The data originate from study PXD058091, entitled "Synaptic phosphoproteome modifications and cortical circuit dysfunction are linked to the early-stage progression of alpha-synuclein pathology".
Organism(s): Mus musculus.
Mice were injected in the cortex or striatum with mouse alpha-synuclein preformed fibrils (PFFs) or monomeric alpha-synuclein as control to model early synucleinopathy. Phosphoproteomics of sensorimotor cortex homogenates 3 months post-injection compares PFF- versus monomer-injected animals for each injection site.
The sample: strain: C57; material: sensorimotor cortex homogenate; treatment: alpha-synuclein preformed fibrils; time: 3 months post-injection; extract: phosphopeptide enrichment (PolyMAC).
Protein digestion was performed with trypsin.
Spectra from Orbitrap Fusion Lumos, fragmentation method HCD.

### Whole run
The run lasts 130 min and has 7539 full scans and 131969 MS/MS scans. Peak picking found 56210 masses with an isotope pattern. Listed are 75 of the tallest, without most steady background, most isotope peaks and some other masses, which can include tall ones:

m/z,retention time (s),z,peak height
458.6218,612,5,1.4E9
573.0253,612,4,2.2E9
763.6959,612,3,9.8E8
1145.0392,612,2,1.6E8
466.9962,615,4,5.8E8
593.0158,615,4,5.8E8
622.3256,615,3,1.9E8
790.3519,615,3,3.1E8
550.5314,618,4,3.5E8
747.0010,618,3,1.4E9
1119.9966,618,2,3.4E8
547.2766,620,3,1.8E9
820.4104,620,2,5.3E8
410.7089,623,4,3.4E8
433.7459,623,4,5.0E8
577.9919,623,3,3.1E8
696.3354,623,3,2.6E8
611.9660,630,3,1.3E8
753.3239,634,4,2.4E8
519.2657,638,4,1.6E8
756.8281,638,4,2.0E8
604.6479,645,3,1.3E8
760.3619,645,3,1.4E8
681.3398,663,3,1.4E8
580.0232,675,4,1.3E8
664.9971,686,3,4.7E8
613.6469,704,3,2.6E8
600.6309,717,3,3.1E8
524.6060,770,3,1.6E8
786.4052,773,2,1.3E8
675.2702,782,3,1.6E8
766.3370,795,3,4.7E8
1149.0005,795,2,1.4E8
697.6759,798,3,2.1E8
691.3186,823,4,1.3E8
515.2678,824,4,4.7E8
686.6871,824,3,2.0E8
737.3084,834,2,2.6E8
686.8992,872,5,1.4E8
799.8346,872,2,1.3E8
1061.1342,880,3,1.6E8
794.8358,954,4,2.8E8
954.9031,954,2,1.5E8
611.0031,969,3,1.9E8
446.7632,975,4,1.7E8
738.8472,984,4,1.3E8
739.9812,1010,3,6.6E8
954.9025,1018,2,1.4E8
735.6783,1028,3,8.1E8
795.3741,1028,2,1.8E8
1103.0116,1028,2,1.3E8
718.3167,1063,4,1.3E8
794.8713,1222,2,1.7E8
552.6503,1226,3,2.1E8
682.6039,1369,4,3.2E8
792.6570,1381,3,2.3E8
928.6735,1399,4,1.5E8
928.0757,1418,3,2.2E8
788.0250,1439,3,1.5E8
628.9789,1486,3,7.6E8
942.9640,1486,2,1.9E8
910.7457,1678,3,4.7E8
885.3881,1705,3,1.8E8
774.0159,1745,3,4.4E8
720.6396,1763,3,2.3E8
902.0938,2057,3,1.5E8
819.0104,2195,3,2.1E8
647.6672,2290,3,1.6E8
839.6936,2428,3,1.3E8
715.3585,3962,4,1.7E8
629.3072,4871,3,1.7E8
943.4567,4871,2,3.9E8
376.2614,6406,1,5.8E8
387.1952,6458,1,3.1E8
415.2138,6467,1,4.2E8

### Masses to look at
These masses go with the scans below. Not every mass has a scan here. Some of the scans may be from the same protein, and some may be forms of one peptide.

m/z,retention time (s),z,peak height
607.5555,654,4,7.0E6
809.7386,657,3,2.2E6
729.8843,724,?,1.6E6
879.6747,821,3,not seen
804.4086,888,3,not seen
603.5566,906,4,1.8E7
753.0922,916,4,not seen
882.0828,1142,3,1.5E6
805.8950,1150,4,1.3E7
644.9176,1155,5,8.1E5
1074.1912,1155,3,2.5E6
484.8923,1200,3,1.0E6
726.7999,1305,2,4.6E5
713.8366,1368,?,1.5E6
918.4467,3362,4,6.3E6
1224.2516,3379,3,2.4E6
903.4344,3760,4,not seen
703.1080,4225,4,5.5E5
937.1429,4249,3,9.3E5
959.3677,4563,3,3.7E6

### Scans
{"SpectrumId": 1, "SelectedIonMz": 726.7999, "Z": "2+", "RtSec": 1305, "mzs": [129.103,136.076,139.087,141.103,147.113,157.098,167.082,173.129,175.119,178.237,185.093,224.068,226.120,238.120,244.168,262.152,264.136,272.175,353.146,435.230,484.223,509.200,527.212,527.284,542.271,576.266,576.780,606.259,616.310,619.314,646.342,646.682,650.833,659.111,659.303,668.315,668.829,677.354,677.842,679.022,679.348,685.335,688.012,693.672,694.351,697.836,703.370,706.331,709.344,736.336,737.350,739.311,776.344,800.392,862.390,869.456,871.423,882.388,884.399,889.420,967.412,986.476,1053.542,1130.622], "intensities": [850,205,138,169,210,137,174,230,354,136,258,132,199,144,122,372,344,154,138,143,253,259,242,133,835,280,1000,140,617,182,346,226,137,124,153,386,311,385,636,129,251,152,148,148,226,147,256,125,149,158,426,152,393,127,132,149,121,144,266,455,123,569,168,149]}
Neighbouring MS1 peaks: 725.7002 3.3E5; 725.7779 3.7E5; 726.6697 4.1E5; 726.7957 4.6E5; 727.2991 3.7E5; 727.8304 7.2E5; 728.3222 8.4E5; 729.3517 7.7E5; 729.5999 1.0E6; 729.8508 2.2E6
Peak identities:
| m/z | ion |
|---|---|
| 175.119 | y1 |
| 262.152 | y2 |
| 542.271 | y10²⁺ |
| 576.780 | y11-H3PO4²⁺ |
| 616.310 | y6 |
| 739.311 | b7-H3PO4 |
| 776.344 | y7 |
| 871.423 | y8-H2O |
| 889.420 | y8 |
| 986.476 | y9 |
Shortlist:
1) SDS[+79.9663]PPLC[+57.0215]PAADSR	0.95

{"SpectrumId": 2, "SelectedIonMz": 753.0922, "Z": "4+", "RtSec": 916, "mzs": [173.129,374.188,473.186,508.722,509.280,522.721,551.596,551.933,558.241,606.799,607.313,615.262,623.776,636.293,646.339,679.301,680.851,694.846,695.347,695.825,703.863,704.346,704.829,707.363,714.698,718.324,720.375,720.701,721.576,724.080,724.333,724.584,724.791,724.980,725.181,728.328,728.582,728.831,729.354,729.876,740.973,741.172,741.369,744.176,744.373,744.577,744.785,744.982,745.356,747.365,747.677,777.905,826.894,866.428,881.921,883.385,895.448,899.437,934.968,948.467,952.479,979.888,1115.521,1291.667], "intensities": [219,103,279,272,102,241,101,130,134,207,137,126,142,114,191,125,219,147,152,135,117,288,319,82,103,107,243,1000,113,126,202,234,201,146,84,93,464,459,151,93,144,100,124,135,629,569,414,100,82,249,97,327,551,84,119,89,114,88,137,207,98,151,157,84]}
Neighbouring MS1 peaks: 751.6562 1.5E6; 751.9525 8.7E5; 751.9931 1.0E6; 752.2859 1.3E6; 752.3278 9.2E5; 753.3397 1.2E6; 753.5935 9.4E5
Peak identities:
| m/z | ion |
|---|---|
| 473.186 | b8²⁺ |
| 522.721 | b9²⁺ |
| 551.596 | y17³⁺ |
| 551.933 | y17³⁺ M+1 |
| 558.241 | b10²⁺ |
| 615.262 | b11²⁺ |
| 636.293 | b6-H3PO4 |
| 646.339 | y14²⁺ |
| 680.851 | y15-H3PO4²⁺ |
| 777.905 | y17-H3PO4²⁺ |
| 826.894 | y17²⁺ |
| 881.921 | y18-H2O²⁺ |
| 895.448 | y9 |
| 952.479 | y10 |
| 1291.667 | y14 |
Shortlist:
1) ADHRSS[+79.9663]PNVANQPPS[+79.9663]PGGKGPYTSGTAAK	0.70
2) ADHRS[+79.9663]SPNVANQPPS[+79.9663]PGGKGPYTSGTAAK	0.15
Positional isomers that this scan does not fully resolve.

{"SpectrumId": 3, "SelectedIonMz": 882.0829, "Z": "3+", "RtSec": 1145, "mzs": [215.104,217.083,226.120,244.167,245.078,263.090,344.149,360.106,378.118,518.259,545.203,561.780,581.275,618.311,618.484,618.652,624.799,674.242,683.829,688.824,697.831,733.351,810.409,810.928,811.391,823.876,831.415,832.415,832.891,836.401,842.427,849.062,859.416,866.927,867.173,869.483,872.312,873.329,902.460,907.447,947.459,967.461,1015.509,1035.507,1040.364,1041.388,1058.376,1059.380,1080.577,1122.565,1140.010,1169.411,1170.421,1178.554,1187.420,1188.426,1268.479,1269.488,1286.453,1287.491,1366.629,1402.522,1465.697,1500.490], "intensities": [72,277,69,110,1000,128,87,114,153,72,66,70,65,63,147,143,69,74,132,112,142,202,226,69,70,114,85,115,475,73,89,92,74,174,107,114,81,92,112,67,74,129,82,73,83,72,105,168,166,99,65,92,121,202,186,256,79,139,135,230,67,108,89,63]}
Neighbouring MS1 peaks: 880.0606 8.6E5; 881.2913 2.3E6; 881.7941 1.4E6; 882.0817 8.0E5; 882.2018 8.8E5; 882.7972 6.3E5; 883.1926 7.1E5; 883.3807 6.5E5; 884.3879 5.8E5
Peak identities:
| m/z | ion |
|---|---|
| 518.259 | b9²⁺ |
| 581.275 | y5 |
| 624.799 | b12-H2O²⁺ |
| 688.824 | b13-H2O²⁺ |
| 697.831 | b13²⁺ |
| 733.351 | b14²⁺ |
| 869.483 | y9-H3PO4 |
| 907.447 | b8 |
| 967.461 | y9 |
| 1035.507 | b9 |
| 1080.577 | y11-H3PO4 |
| 1178.554 | y11 |
| 1465.697 | b14 |
Shortlist:
1) REHANIDAQSGSQAPNPSTTIS[+79.9663]PGK as its M+1 isotope	0.80

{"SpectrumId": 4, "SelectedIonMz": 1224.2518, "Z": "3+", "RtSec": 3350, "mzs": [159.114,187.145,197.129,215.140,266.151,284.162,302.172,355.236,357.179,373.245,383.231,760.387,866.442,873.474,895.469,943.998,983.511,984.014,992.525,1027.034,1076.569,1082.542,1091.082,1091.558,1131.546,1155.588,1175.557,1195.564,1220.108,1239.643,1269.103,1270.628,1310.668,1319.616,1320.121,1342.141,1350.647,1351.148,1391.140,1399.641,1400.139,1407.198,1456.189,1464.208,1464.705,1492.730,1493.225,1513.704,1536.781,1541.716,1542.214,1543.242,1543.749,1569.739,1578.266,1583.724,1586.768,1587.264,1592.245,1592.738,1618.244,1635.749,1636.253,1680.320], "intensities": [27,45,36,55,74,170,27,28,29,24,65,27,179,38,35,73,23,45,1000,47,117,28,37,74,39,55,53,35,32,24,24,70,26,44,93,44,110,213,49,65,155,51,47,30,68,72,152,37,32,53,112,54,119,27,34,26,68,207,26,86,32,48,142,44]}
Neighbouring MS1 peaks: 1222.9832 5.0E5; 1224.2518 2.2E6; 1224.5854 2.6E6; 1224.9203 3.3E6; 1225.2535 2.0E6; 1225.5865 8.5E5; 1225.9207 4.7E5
Peak identities:
| m/z | ion |
|---|---|
| 187.145 | a2 |
| 197.129 | b2-H2O |
| 215.140 | b2 |
| 284.162 | b3-H2O |
| 302.172 | b3 |
| 383.231 | b4-H2O |
| 760.387 | b8 |
| 866.442 | y7 |
| 873.474 | b9 |
| 895.469 | y15²⁺ |
| 943.998 | y16²⁺ |
| 983.511 | y17-H2O²⁺ |
| 984.014 | y17-NH3²⁺ |
| 992.525 | y17²⁺ |
| 1027.034 | y18-H3PO4²⁺ |
| 1076.569 | y9 |
| 1131.546 | y19-NH3²⁺ |
| 1155.588 | y20-H3PO4²⁺ |
| 1195.564 | y20-H2O²⁺ |
| 1220.108 | y21-H3PO4²⁺ |
| 1239.643 | y10 |
| 1269.103 | y21²⁺ |
| 1270.628 | y22-H3PO4²⁺ |
| 1310.668 | y11 |
| 1319.616 | y22²⁺ |
| 1320.121 | y22²⁺ M+1 |
| 1350.647 | y23-H3PO4²⁺ |
| 1351.148 | y23-H3PO4²⁺ M+1 |
| 1391.140 | y23-NH3²⁺ |
| 1399.641 | y23²⁺ |
| 1400.139 | y23²⁺ M+1 |
| 1407.198 | y24-H3PO4²⁺ |
| 1456.189 | y24²⁺ |
| 1464.208 | y25-H3PO4²⁺ |
| 1464.705 | y25-H3PO4²⁺ M+1 |
| 1492.730 | y26-H3PO4²⁺ |
| 1493.225 | y26-H3PO4²⁺ M+1 |
| 1536.781 | y13 |
| 1541.716 | y26²⁺ |
| 1542.214 | y26²⁺ M+1 |
| 1543.242 | y27-H3PO4²⁺ |
| 1543.749 | y27-H3PO4²⁺ M+1 |
| 1583.724 | y27-NH3²⁺ |
| 1586.768 | y28-H3PO4²⁺ |
| 1587.264 | y28-H3PO4²⁺ M+1 |
| 1592.245 | y27²⁺ |
| 1592.738 | y27²⁺ M+1 |
| 1635.749 | y28²⁺ |
| 1636.253 | y28²⁺ M+1 |
Shortlist:
1) ITSVSTGNLC[+57.0215]TEEQS[+79.9663]PPPRPEAYPIPTQTYTR	0.99

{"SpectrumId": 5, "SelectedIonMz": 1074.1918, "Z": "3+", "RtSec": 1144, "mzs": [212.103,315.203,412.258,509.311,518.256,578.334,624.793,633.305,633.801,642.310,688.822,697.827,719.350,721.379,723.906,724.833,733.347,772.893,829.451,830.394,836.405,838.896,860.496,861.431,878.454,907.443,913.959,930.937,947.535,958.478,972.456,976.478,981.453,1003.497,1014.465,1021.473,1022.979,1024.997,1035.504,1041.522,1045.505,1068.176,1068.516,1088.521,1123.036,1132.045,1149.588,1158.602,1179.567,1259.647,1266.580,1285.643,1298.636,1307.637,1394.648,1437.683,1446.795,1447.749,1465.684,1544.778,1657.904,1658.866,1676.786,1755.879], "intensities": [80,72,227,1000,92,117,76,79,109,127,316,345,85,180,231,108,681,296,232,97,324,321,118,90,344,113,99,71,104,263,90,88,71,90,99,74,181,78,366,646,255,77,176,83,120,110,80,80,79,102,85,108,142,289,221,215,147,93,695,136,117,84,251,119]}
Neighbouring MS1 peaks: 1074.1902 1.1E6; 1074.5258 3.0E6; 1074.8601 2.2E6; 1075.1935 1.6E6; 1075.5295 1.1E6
Peak identities:
| m/z | ion |
|---|---|
| 212.103 | int(PN) |
| 315.203 | y3 |
| 412.258 | y4 |
| 509.311 | y5 |
| 518.256 | b9²⁺ |
| 578.334 | y6-H3PO4 |
| 624.793 | b12-H2O²⁺ |
| 633.801 | b12²⁺ |
| 688.822 | b13-H2O²⁺ |
| 697.827 | b13²⁺ |
| 721.379 | b6 |
| 723.906 | y15-H3PO4²⁺ |
| 724.833 | b14-NH3²⁺ |
| 733.347 | b14²⁺ |
| 772.893 | y15²⁺ |
| 829.451 | y17-H3PO4²⁺ |
| 836.405 | b7 |
| 838.896 | b16²⁺ |
| 860.496 | y9-H3PO4 |
| 861.431 | y8 |
| 907.443 | b8 |
| 913.959 | y18²⁺ |
| 930.937 | b18²⁺ |
| 947.535 | y10-H3PO4 |
| 958.478 | y9 |
| 972.456 | b19-H2O²⁺ |
| 981.453 | b19²⁺ |
| 1022.979 | b20-H2O²⁺ |
| 1035.504 | b9 |
| 1041.522 | parent-H3PO4³⁺ |
| 1045.505 | y10 |
| 1068.176 | parent-H2O³⁺ |
| 1068.516 | parent-NH3³⁺ |
| 1088.521 | b21²⁺ |
| 1123.036 | b22-H2O²⁺ |
| 1132.045 | b22²⁺ |
| 1158.602 | y11 |
| 1179.567 | b11 |
| 1259.647 | y12 |
| 1266.580 | b12 |
| 1298.636 | y26-NH3²⁺ |
| 1307.637 | b26-H3PO4²⁺ |
| 1394.648 | b13 |
| 1437.683 | a14 |
| 1446.795 | y15-H3PO4 |
| 1465.684 | b14 |
| 1544.778 | y15 |
| 1657.904 | y17-H3PO4 |
| 1676.786 | b16 |
| 1755.879 | y17 |
Shortlist:
1) REHANIDAQSGSQAPNPSTTISPGKS[+79.9663]PPPAK	0.99

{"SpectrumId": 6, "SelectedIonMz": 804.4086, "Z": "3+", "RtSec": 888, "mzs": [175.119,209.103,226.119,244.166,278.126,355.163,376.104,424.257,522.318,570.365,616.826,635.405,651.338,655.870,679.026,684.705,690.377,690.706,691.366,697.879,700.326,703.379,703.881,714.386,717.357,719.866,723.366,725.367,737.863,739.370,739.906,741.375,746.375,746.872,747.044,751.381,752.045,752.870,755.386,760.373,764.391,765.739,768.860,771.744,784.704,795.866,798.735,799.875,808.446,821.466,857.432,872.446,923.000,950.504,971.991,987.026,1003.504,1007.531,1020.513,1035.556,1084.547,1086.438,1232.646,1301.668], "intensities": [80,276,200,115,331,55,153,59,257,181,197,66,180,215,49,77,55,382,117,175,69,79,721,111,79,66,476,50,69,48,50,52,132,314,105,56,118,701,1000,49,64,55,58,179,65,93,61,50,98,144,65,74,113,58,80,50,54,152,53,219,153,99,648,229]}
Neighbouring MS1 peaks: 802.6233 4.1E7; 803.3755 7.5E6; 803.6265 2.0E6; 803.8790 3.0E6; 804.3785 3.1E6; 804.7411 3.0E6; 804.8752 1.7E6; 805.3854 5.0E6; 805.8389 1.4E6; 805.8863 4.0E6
Peak identities:
| m/z | ion |
|---|---|
| 226.119 | b3-H2O |
| 570.365 | y5 |
| 655.870 | y11²⁺ |
| 690.377 | y12-H3PO4²⁺ |
| 723.366 | y18³⁺ |
| 739.370 | y12²⁺ |
| 747.044 | y19³⁺ |
| 771.744 | parent-H3PO4³⁺ |
| 798.735 | parent-NH3³⁺ |
| 808.446 | y14-H3PO4²⁺ |
| 857.432 | y14²⁺ |
| 872.446 | b16-H3PO4²⁺ |
| 923.000 | y16-H3PO4²⁺ |
| 971.991 | y16²⁺ |
| 987.026 | y17-H3PO4²⁺ |
| 1003.504 | b10-H3PO4 |
| 1035.556 | y18-H3PO4²⁺ |
| 1084.547 | y18²⁺ |
Shortlist:
1) ATAPQTQHVS[+79.9663]PMRQVEPPTKK	0.90

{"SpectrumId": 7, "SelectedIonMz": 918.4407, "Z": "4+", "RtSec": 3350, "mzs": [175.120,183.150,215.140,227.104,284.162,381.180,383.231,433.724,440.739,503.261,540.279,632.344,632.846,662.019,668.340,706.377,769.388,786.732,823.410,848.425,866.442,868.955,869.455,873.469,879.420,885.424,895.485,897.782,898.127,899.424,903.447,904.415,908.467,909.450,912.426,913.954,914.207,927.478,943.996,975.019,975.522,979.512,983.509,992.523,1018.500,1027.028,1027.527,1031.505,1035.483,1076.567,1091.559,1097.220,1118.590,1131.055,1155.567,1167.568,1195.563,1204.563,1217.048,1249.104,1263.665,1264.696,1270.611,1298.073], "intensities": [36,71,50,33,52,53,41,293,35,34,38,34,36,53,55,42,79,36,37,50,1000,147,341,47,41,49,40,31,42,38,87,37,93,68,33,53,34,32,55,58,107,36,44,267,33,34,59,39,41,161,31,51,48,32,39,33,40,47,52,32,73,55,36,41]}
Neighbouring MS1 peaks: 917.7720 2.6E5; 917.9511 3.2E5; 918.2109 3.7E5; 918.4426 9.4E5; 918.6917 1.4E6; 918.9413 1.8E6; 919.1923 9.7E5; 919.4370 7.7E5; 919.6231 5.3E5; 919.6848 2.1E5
Same neutral mass as scan 4, at another charge and at about the same time. The peaks in common include scan 4's b2, b9, y7, y9, y16²⁺ and y17²⁺.
Peak identities:
| m/z | ion |
|---|---|
| 175.120 | y1 |
| 215.140 | b2 |
| 227.104 | int(PE) |
| 284.162 | b3-H2O |
| 383.231 | b4-H2O |
| 433.724 | y7²⁺ |
| 540.279 | y4 |
| 662.019 | y17³⁺ |
| 668.340 | y5 |
| 769.388 | y6 |
| 848.425 | y7-H2O |
| 866.442 | y7 |
| 873.469 | b9 |
| 943.996 | y16²⁺ |
| 983.509 | y17-H2O²⁺ |
| 992.523 | y17²⁺ |
| 1027.028 | y18-H3PO4²⁺ |
| 1027.527 | y18-H3PO4²⁺ M+1 |
| 1076.567 | y9 |
| 1131.055 | y19-H2O²⁺ |
| 1167.568 | b22-H3PO4²⁺ |
| 1195.563 | y20-H2O²⁺ |
| 1204.563 | y20²⁺ |
| 1249.104 | b23-H3PO4²⁺ |
| 1298.073 | b23²⁺ |
Shortlist:
1) ITSVSTGNLC[+57.0215]TEEQS[+79.9663]PPPRPEAYPIPTQTYTR	0.90

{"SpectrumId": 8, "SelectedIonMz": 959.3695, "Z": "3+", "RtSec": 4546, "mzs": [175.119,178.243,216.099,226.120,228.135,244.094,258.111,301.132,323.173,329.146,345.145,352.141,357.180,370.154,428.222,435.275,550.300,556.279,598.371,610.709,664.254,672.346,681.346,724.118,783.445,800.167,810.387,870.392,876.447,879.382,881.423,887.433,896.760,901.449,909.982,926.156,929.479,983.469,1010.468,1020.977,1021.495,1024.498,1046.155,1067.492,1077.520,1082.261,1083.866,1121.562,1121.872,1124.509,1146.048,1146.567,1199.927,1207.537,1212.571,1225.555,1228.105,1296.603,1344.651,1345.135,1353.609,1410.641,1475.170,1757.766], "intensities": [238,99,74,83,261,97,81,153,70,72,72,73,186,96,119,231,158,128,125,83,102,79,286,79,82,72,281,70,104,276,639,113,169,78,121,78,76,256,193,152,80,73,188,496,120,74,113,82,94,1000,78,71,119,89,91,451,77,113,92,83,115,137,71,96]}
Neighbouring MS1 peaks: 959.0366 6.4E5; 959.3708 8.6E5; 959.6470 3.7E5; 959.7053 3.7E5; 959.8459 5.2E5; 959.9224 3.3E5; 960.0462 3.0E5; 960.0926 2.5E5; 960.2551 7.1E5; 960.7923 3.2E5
Peak identities:
| m/z | ion |
|---|---|
| 175.119 | y1 |
| 216.099 | int(TGG) |
| 228.135 | b2 |
| 244.094 | int(QD) |
| 258.111 | int(QE) |
| 329.146 | int(QEA) |
| 345.145 | int(TEGG) |
| 357.180 | b3 |
| 428.222 | b4 |
| 435.275 | y3 |
| 550.300 | y4 |
| 556.279 | b5 |
| 681.346 | y5 |
| 810.387 | y6 |
| 881.423 | y7 |
| 1010.468 | y8 |
| 1067.492 | y9 |
| 1124.509 | y10 |
| 1207.537 | y11-H2O |
| 1225.555 | y11 |
| 1296.603 | y12 |
| 1353.609 | y13 |
| 1410.641 | y14 |
Shortlist:
1) VQEAQDS[+79.9663]DS[+79.9663]DTEGGATGGEAEMDFLR as its M+1 isotope	0.55
2) VQEAQDSDS[+79.9663]DT[+79.9663]EGGATGGEAEMDFLR as its M+1 isotope	0.25
3) VQEAQDS[+79.9663]DSDT[+79.9663]EGGATGGEAEMDFLR as its M+1 isotope	0.20
Positional isomers that this scan does not fully resolve.

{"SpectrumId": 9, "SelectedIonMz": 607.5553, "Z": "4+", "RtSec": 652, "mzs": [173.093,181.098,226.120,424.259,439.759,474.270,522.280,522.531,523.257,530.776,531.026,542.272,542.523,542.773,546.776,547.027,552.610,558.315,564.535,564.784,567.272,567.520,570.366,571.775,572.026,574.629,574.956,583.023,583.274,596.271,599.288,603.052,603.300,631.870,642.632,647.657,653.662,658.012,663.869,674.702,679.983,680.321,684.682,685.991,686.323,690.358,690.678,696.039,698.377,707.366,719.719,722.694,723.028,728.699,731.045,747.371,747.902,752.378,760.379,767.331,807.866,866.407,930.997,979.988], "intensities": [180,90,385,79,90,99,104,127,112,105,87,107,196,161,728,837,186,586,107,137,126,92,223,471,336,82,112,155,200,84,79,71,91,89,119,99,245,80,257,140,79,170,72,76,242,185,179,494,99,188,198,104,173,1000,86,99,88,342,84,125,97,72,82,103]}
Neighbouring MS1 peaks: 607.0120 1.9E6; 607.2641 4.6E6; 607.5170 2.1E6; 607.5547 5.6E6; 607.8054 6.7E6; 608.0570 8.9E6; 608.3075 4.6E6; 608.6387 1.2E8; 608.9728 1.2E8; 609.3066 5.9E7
Relative to scan 6, the neutral mass is about 15.99 Da heavier. Shared peaks include that scan's y5. Moved by the same mass, divided by the ion's charge: scan 6's y11²⁺ to 663.869, y12²⁺ to 747.371, y16²⁺ to 979.988, y18³⁺ to 728.699, y19³⁺ to 752.378.
Peak identities:
| m/z | ion |
|---|---|
| 173.093 | b2 |
| 226.120 | b3-H2O |
| 424.259 | int(PPTK) |
| 546.776 | y18⁴⁺ |
| 547.027 | y18⁴⁺ M+1 |
| 564.535 | y19⁴⁺ |
| 564.784 | y19⁴⁺ M+1 |
| 570.366 | y5 |
| 603.052 | parent-H2O⁴⁺ |
| 603.300 | parent-NH3⁴⁺ |
| 631.870 | y11-CH4SO²⁺ |
| 653.662 | y16³⁺ |
| 663.869 | y11²⁺ |
| 698.377 | y12-H3PO4²⁺ |
| 728.699 | y18³⁺ |
| 747.371 | y12²⁺ |
| 752.378 | y19³⁺ |
| 930.997 | y16-H3PO4²⁺ |
| 979.988 | y16²⁺ |
Shortlist:
1) ATAPQTQHVS[+79.9663]PM[+15.9949]RQVEPPTKK	0.90

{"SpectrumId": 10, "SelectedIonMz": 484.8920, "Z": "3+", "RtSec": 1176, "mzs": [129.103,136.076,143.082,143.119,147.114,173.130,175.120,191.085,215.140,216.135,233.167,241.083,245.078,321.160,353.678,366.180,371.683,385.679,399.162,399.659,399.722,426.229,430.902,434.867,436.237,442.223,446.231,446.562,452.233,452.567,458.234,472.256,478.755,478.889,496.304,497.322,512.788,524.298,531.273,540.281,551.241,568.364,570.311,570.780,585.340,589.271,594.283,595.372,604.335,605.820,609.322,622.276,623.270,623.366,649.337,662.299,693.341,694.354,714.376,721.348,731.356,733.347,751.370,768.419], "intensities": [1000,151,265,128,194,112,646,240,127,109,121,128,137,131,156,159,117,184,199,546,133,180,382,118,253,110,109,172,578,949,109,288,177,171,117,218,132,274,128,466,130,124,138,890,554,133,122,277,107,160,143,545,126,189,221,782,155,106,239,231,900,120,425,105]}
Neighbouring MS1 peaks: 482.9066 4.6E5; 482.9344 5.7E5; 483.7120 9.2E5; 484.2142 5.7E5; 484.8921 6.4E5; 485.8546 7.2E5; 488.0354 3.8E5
Peak identities:
| m/z | ion |
|---|---|
| 175.120 | y1 |
| 321.160 | b5²⁺ |
| 366.180 | int(LDH) |
| 385.679 | b6²⁺ |
| 426.229 | y7-H3PO4²⁺ |
| 442.223 | b7²⁺ |
| 452.233 | parent-H3PO4³⁺ |
| 452.567 | parent-H3PO4³⁺ M+1 |
| 472.256 | y4-H3PO4 |
| 478.889 | parent-H2O³⁺ |
| 540.281 | y9-H3PO4²⁺ |
| 585.340 | y5-H3PO4 |
| 589.271 | y9²⁺ |
| 604.335 | y10-H3PO4²⁺ |
| 714.376 | y6-H3PO4 |
Shortlist:
1) M[+15.9949]KLDHELS[+79.9663]LDR	0.99

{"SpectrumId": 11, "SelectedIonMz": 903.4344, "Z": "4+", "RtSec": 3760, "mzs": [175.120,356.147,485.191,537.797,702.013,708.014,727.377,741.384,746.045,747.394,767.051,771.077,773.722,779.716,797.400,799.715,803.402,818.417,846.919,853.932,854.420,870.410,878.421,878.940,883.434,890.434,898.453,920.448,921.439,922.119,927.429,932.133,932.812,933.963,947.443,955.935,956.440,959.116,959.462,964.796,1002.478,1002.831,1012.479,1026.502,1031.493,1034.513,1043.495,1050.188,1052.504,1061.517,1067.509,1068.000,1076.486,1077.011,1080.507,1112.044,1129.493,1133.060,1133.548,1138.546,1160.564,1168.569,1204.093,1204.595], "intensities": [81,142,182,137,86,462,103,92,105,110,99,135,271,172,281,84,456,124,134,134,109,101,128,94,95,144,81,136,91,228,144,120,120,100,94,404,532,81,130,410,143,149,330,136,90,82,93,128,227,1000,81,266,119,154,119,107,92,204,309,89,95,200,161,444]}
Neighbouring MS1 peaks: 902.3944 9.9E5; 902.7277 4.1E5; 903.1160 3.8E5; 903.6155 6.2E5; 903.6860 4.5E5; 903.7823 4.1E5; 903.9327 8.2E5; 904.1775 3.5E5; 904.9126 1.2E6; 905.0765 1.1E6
Peak identities:
| m/z | ion |
|---|---|
| 175.120 | y1 |
| 708.014 | y23³⁺ |
| 741.384 | y15²⁺ |
| 818.417 | y17²⁺ |
| 846.919 | y18²⁺ |
| 878.940 | parent-H3PO4⁴⁺ |
| 890.434 | y19²⁺ |
| 921.439 | b9-H3PO4 |
| 933.963 | y20²⁺ |
| 1052.504 | y23-H2O²⁺ |
| 1061.517 | y23²⁺ |
| 1112.044 | y24²⁺ |
| 1138.546 | y25-H2O²⁺ |
Shortlist:
1) VMLPNS[+79.9663]PEALGQATPGTSSGPGASSGPGGDHSELIVR	0.85

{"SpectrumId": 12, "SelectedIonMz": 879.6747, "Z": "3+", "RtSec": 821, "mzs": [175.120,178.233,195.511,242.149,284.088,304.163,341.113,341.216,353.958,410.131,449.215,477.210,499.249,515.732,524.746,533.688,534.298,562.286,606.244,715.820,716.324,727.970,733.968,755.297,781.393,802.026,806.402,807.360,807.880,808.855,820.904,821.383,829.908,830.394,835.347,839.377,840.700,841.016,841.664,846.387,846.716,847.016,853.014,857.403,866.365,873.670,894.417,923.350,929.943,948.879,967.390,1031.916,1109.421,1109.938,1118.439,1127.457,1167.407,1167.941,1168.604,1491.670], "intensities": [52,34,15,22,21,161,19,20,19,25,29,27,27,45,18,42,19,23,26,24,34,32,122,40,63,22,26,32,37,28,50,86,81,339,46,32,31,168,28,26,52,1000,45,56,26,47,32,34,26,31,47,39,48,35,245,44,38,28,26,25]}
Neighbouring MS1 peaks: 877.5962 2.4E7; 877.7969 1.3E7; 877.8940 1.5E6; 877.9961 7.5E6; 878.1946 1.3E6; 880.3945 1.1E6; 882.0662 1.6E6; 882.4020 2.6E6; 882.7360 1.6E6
Peak identities:
| m/z | ion |
|---|---|
| 175.120 | y1 |
| 304.163 | y2 |
| 449.215 | a4 |
| 477.210 | b4 |
| 515.732 | y8-H3PO4²⁺ |
| 606.244 | b5 |
| 715.820 | y11-H3PO4²⁺ |
| 716.324 | y11-H3PO4²⁺ M+1 |
| 755.297 | b13²⁺ |
| 808.855 | y13-H3PO4²⁺ |
| 847.016 | parent-H3PO4³⁺ |
| 866.365 | y14-H3PO4²⁺ |
| 873.670 | parent-H2O³⁺ |
| 923.350 | b8 |
| 967.390 | y16-H3PO4²⁺ |
| 1031.916 | y17-H3PO4²⁺ |
| 1109.421 | b10 |
| 1118.439 | b19-H3PO4²⁺ |
| 1167.407 | b19²⁺ |
Shortlist:
1) [-17.0265]-QLDHESDDADREDEERS[+79.9663]QDER	0.90

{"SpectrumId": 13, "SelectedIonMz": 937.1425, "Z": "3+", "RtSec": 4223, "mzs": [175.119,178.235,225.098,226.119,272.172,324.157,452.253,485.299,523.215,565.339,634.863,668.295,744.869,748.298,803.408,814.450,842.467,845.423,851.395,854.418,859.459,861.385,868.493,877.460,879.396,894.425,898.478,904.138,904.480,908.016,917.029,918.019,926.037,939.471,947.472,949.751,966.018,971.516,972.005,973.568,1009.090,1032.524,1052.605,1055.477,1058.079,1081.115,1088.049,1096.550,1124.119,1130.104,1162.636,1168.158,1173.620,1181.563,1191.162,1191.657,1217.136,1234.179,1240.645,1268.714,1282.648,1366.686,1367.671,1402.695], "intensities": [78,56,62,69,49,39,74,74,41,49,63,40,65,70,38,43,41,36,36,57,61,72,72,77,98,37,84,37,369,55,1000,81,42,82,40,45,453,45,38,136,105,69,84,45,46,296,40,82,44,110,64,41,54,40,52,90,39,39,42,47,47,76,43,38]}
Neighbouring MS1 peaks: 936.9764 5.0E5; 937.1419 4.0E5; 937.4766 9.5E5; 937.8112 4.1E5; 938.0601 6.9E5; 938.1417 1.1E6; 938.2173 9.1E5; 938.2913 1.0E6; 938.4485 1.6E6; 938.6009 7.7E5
Peak identities:
| m/z | ion |
|---|---|
| 175.119 | y1 |
| 324.157 | int(PPE) |
| 452.253 | int(PPEK) |
| 485.299 | y4 |
| 565.339 | int(PPEKL) |
| 634.863 | y11-H3PO4²⁺ |
| 748.298 | b9-H2O |
| 851.395 | a10 |
| 861.385 | b10-H2O |
| 868.493 | y15-H3PO4²⁺ |
| 879.396 | b10 |
| 894.425 | y7 |
| 904.480 | parent-H3PO4³⁺ |
| 917.029 | y16-H3PO4²⁺ |
| 966.018 | y16²⁺ |
| 973.568 | y17-H3PO4²⁺ |
| 1009.090 | y18-H3PO4²⁺ |
| 1052.605 | y19-H3PO4²⁺ |
| 1055.477 | b12-H2O |
| 1058.079 | y18²⁺ |
| 1081.115 | y20-H3PO4²⁺ |
| 1130.104 | y20²⁺ |
| 1162.636 | y21-H3PO4²⁺ |
| 1191.162 | y22-H3PO4²⁺ |
| 1191.657 | y22-H3PO4²⁺ M+1 |
| 1268.714 | y11-H3PO4 |
| 1366.686 | y11 |
Shortlist:
1) ADGSGYGSALPPEKLPYLVELS[+79.9663]PGRR	0.90

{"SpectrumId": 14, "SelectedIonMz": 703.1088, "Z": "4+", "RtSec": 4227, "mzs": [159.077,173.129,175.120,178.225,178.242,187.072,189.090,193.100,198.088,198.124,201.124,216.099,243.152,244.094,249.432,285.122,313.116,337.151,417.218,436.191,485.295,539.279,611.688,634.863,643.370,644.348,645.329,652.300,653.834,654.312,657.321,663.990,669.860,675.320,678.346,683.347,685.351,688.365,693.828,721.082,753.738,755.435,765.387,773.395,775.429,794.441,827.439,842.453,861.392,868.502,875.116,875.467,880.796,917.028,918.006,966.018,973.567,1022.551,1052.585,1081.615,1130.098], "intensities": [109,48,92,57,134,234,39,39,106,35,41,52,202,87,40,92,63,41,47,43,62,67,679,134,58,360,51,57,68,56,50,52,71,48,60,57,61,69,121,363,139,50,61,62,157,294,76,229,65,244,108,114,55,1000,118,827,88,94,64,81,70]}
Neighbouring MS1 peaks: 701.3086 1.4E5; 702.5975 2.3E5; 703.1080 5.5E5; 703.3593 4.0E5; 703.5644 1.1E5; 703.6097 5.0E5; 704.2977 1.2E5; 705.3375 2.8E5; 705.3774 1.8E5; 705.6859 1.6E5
Same neutral mass as scan 13, in a different charge state and at about the same time. The peaks in common include scan 13's y1, y4, y16²⁺ and y20²⁺.
Peak identities:
| m/z | ion |
|---|---|
| 159.077 | a2 |
| 175.120 | y1 |
| 187.072 | b2 |
| 216.099 | a3 |
| 243.152 | y4²⁺ |
| 244.094 | b3 |
| 313.116 | b4-H2O |
| 485.295 | y4 |
| 634.863 | y11-H3PO4²⁺ |
| 644.348 | y16³⁺ |
| 652.300 | y5 |
| 685.351 | y25⁴⁺ |
| 753.738 | y20³⁺ |
| 765.387 | y6 |
| 861.392 | b10-H2O |
| 868.502 | y15-H3PO4²⁺ |
| 875.116 | y24³⁺ |
| 917.028 | y16-H3PO4²⁺ |
| 966.018 | y16²⁺ |
| 973.567 | y17-H3PO4²⁺ |
| 1022.551 | y17²⁺ |
| 1130.098 | y20²⁺ |
Shortlist:
1) ADGSGYGSALPPEKLPYLVELS[+79.9663]PGRR	0.99

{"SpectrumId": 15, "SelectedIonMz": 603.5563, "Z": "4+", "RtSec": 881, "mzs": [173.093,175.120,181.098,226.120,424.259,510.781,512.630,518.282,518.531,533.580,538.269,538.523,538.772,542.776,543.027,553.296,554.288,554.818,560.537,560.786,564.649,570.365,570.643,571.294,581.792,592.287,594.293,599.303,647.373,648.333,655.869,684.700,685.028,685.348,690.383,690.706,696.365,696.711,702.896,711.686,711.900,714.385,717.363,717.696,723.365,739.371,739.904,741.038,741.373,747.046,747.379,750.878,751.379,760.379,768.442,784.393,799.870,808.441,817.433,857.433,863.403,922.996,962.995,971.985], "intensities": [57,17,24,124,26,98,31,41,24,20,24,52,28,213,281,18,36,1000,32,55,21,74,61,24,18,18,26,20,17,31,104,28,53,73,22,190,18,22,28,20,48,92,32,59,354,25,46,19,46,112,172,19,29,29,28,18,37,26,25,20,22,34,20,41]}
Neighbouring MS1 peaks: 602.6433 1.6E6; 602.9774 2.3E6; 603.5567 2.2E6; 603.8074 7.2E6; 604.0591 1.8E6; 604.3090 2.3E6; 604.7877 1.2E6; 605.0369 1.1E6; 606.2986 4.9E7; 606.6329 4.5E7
Same neutral mass as scan 6, in a different charge state and at about the same time. Shared peaks include that scan's y5, y11²⁺, y12²⁺, y14²⁺, y16²⁺, y18³⁺ and y19³⁺.
Peak identities:
| m/z | ion |
|---|---|
| 173.093 | b2 |
| 226.120 | b3-H2O |
| 424.259 | int(PPTK) |
| 542.776 | y18⁴⁺ |
| 543.027 | y18⁴⁺ M+1 |
| 560.537 | y19⁴⁺ |
| 560.786 | y19⁴⁺ M+1 |
| 570.365 | y5 |
| 592.287 | int(PQTQH) |
| 599.303 | parent-NH3⁴⁺ |
| 648.333 | y16³⁺ |
| 655.869 | y11²⁺ |
| 690.383 | y12-H3PO4²⁺ |
| 723.365 | y18³⁺ |
| 739.371 | y12²⁺ |
| 741.373 | int(PMRQVE) |
| 747.046 | y19³⁺ |
| 747.379 | y19³⁺ M+1 |
| 808.441 | y14-H3PO4²⁺ |
| 857.433 | y14²⁺ |
| 922.996 | y16-H3PO4²⁺ |
| 971.985 | y16²⁺ |
Shortlist:
1) ATAPQTQHVS[+79.9663]PMRQVEPPTKK	0.90

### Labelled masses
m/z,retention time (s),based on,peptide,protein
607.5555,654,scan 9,ATAPQTQHVS[+79.9663]PM[+15.9949]RQVEPPTKK,Eef1d
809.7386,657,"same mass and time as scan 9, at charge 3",ATAPQTQHVS[+79.9663]PM[+15.9949]RQVEPPTKK,Eef1d
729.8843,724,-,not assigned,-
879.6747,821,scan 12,[-17.0265]-QLDHESDDADREDEERS[+79.9663]QDER,Dmxl2
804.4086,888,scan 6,ATAPQTQHVS[+79.9663]PMRQVEPPTKK,Eef1d
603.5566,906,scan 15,ATAPQTQHVS[+79.9663]PMRQVEPPTKK,Eef1d
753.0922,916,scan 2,ADHRSS[+79.9663]PNVANQPPS[+79.9663]PGGKGPYTSGTAAK (site uncertain),Afdn
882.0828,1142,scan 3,REHANIDAQSGSQAPNPSTTIS[+79.9663]PGK as its M+1 isotope (uncertain),"Sirt2, if the peptide is right"
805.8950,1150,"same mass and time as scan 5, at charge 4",REHANIDAQSGSQAPNPSTTISPGKS[+79.9663]PPPAK,Sirt2
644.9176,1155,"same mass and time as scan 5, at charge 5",REHANIDAQSGSQAPNPSTTISPGKS[+79.9663]PPPAK,Sirt2
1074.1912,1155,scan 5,REHANIDAQSGSQAPNPSTTISPGKS[+79.9663]PPPAK,Sirt2
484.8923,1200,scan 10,M[+15.9949]KLDHELS[+79.9663]LDR,Dmxl2
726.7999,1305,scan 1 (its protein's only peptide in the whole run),SDS[+79.9663]PPLC[+57.0215]PAADSR,Nrg2 (rests on one peptide)
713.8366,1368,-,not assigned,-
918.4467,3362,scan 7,ITSVSTGNLC[+57.0215]TEEQS[+79.9663]PPPRPEAYPIPTQTYTR,Afdn
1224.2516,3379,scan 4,ITSVSTGNLC[+57.0215]TEEQS[+79.9663]PPPRPEAYPIPTQTYTR,Afdn
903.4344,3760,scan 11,VMLPNS[+79.9663]PEALGQATPGTSSGPGASSGPGGDHSELIVR,Eef1d
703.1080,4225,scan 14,ADGSGYGSALPPEKLPYLVELS[+79.9663]PGRR,Afdn
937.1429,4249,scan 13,ADGSGYGSALPPEKLPYLVELS[+79.9663]PGRR,Afdn
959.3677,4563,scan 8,VQEAQDS[+79.9663]DS[+79.9663]DTEGGATGGEAEMDFLR as its M+1 isotope (site uncertain),Sirt2

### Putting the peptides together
- Scans 2, 4, 7, 13 and 14: 3 peptides of Afadin (Afdn, Q9QZQ1). These scans cover residues 370-395 and 1168-1228 of its 1820 residues.
- Scans 5 and 8: 2 peptides of NAD-dependent protein deacetylase sirtuin-2 (Sirt2, Q8VDQ8). These scans cover residues 17-42 and 347-377 of its 389 residues. Scan 3 may belong here too.
- Scans 6, 9, 11 and 15: 2 peptides of Elongation factor 1-delta (Eef1d, Q91VK2). These scans cover residues 42-78 and 119-139 of its 276 residues.
- Scans 10 and 12: 2 peptides of DmX-like protein 2 (Dmxl2, Q8BPN8). These scans cover residues 418-438 and 444-454 of its 3032 residues.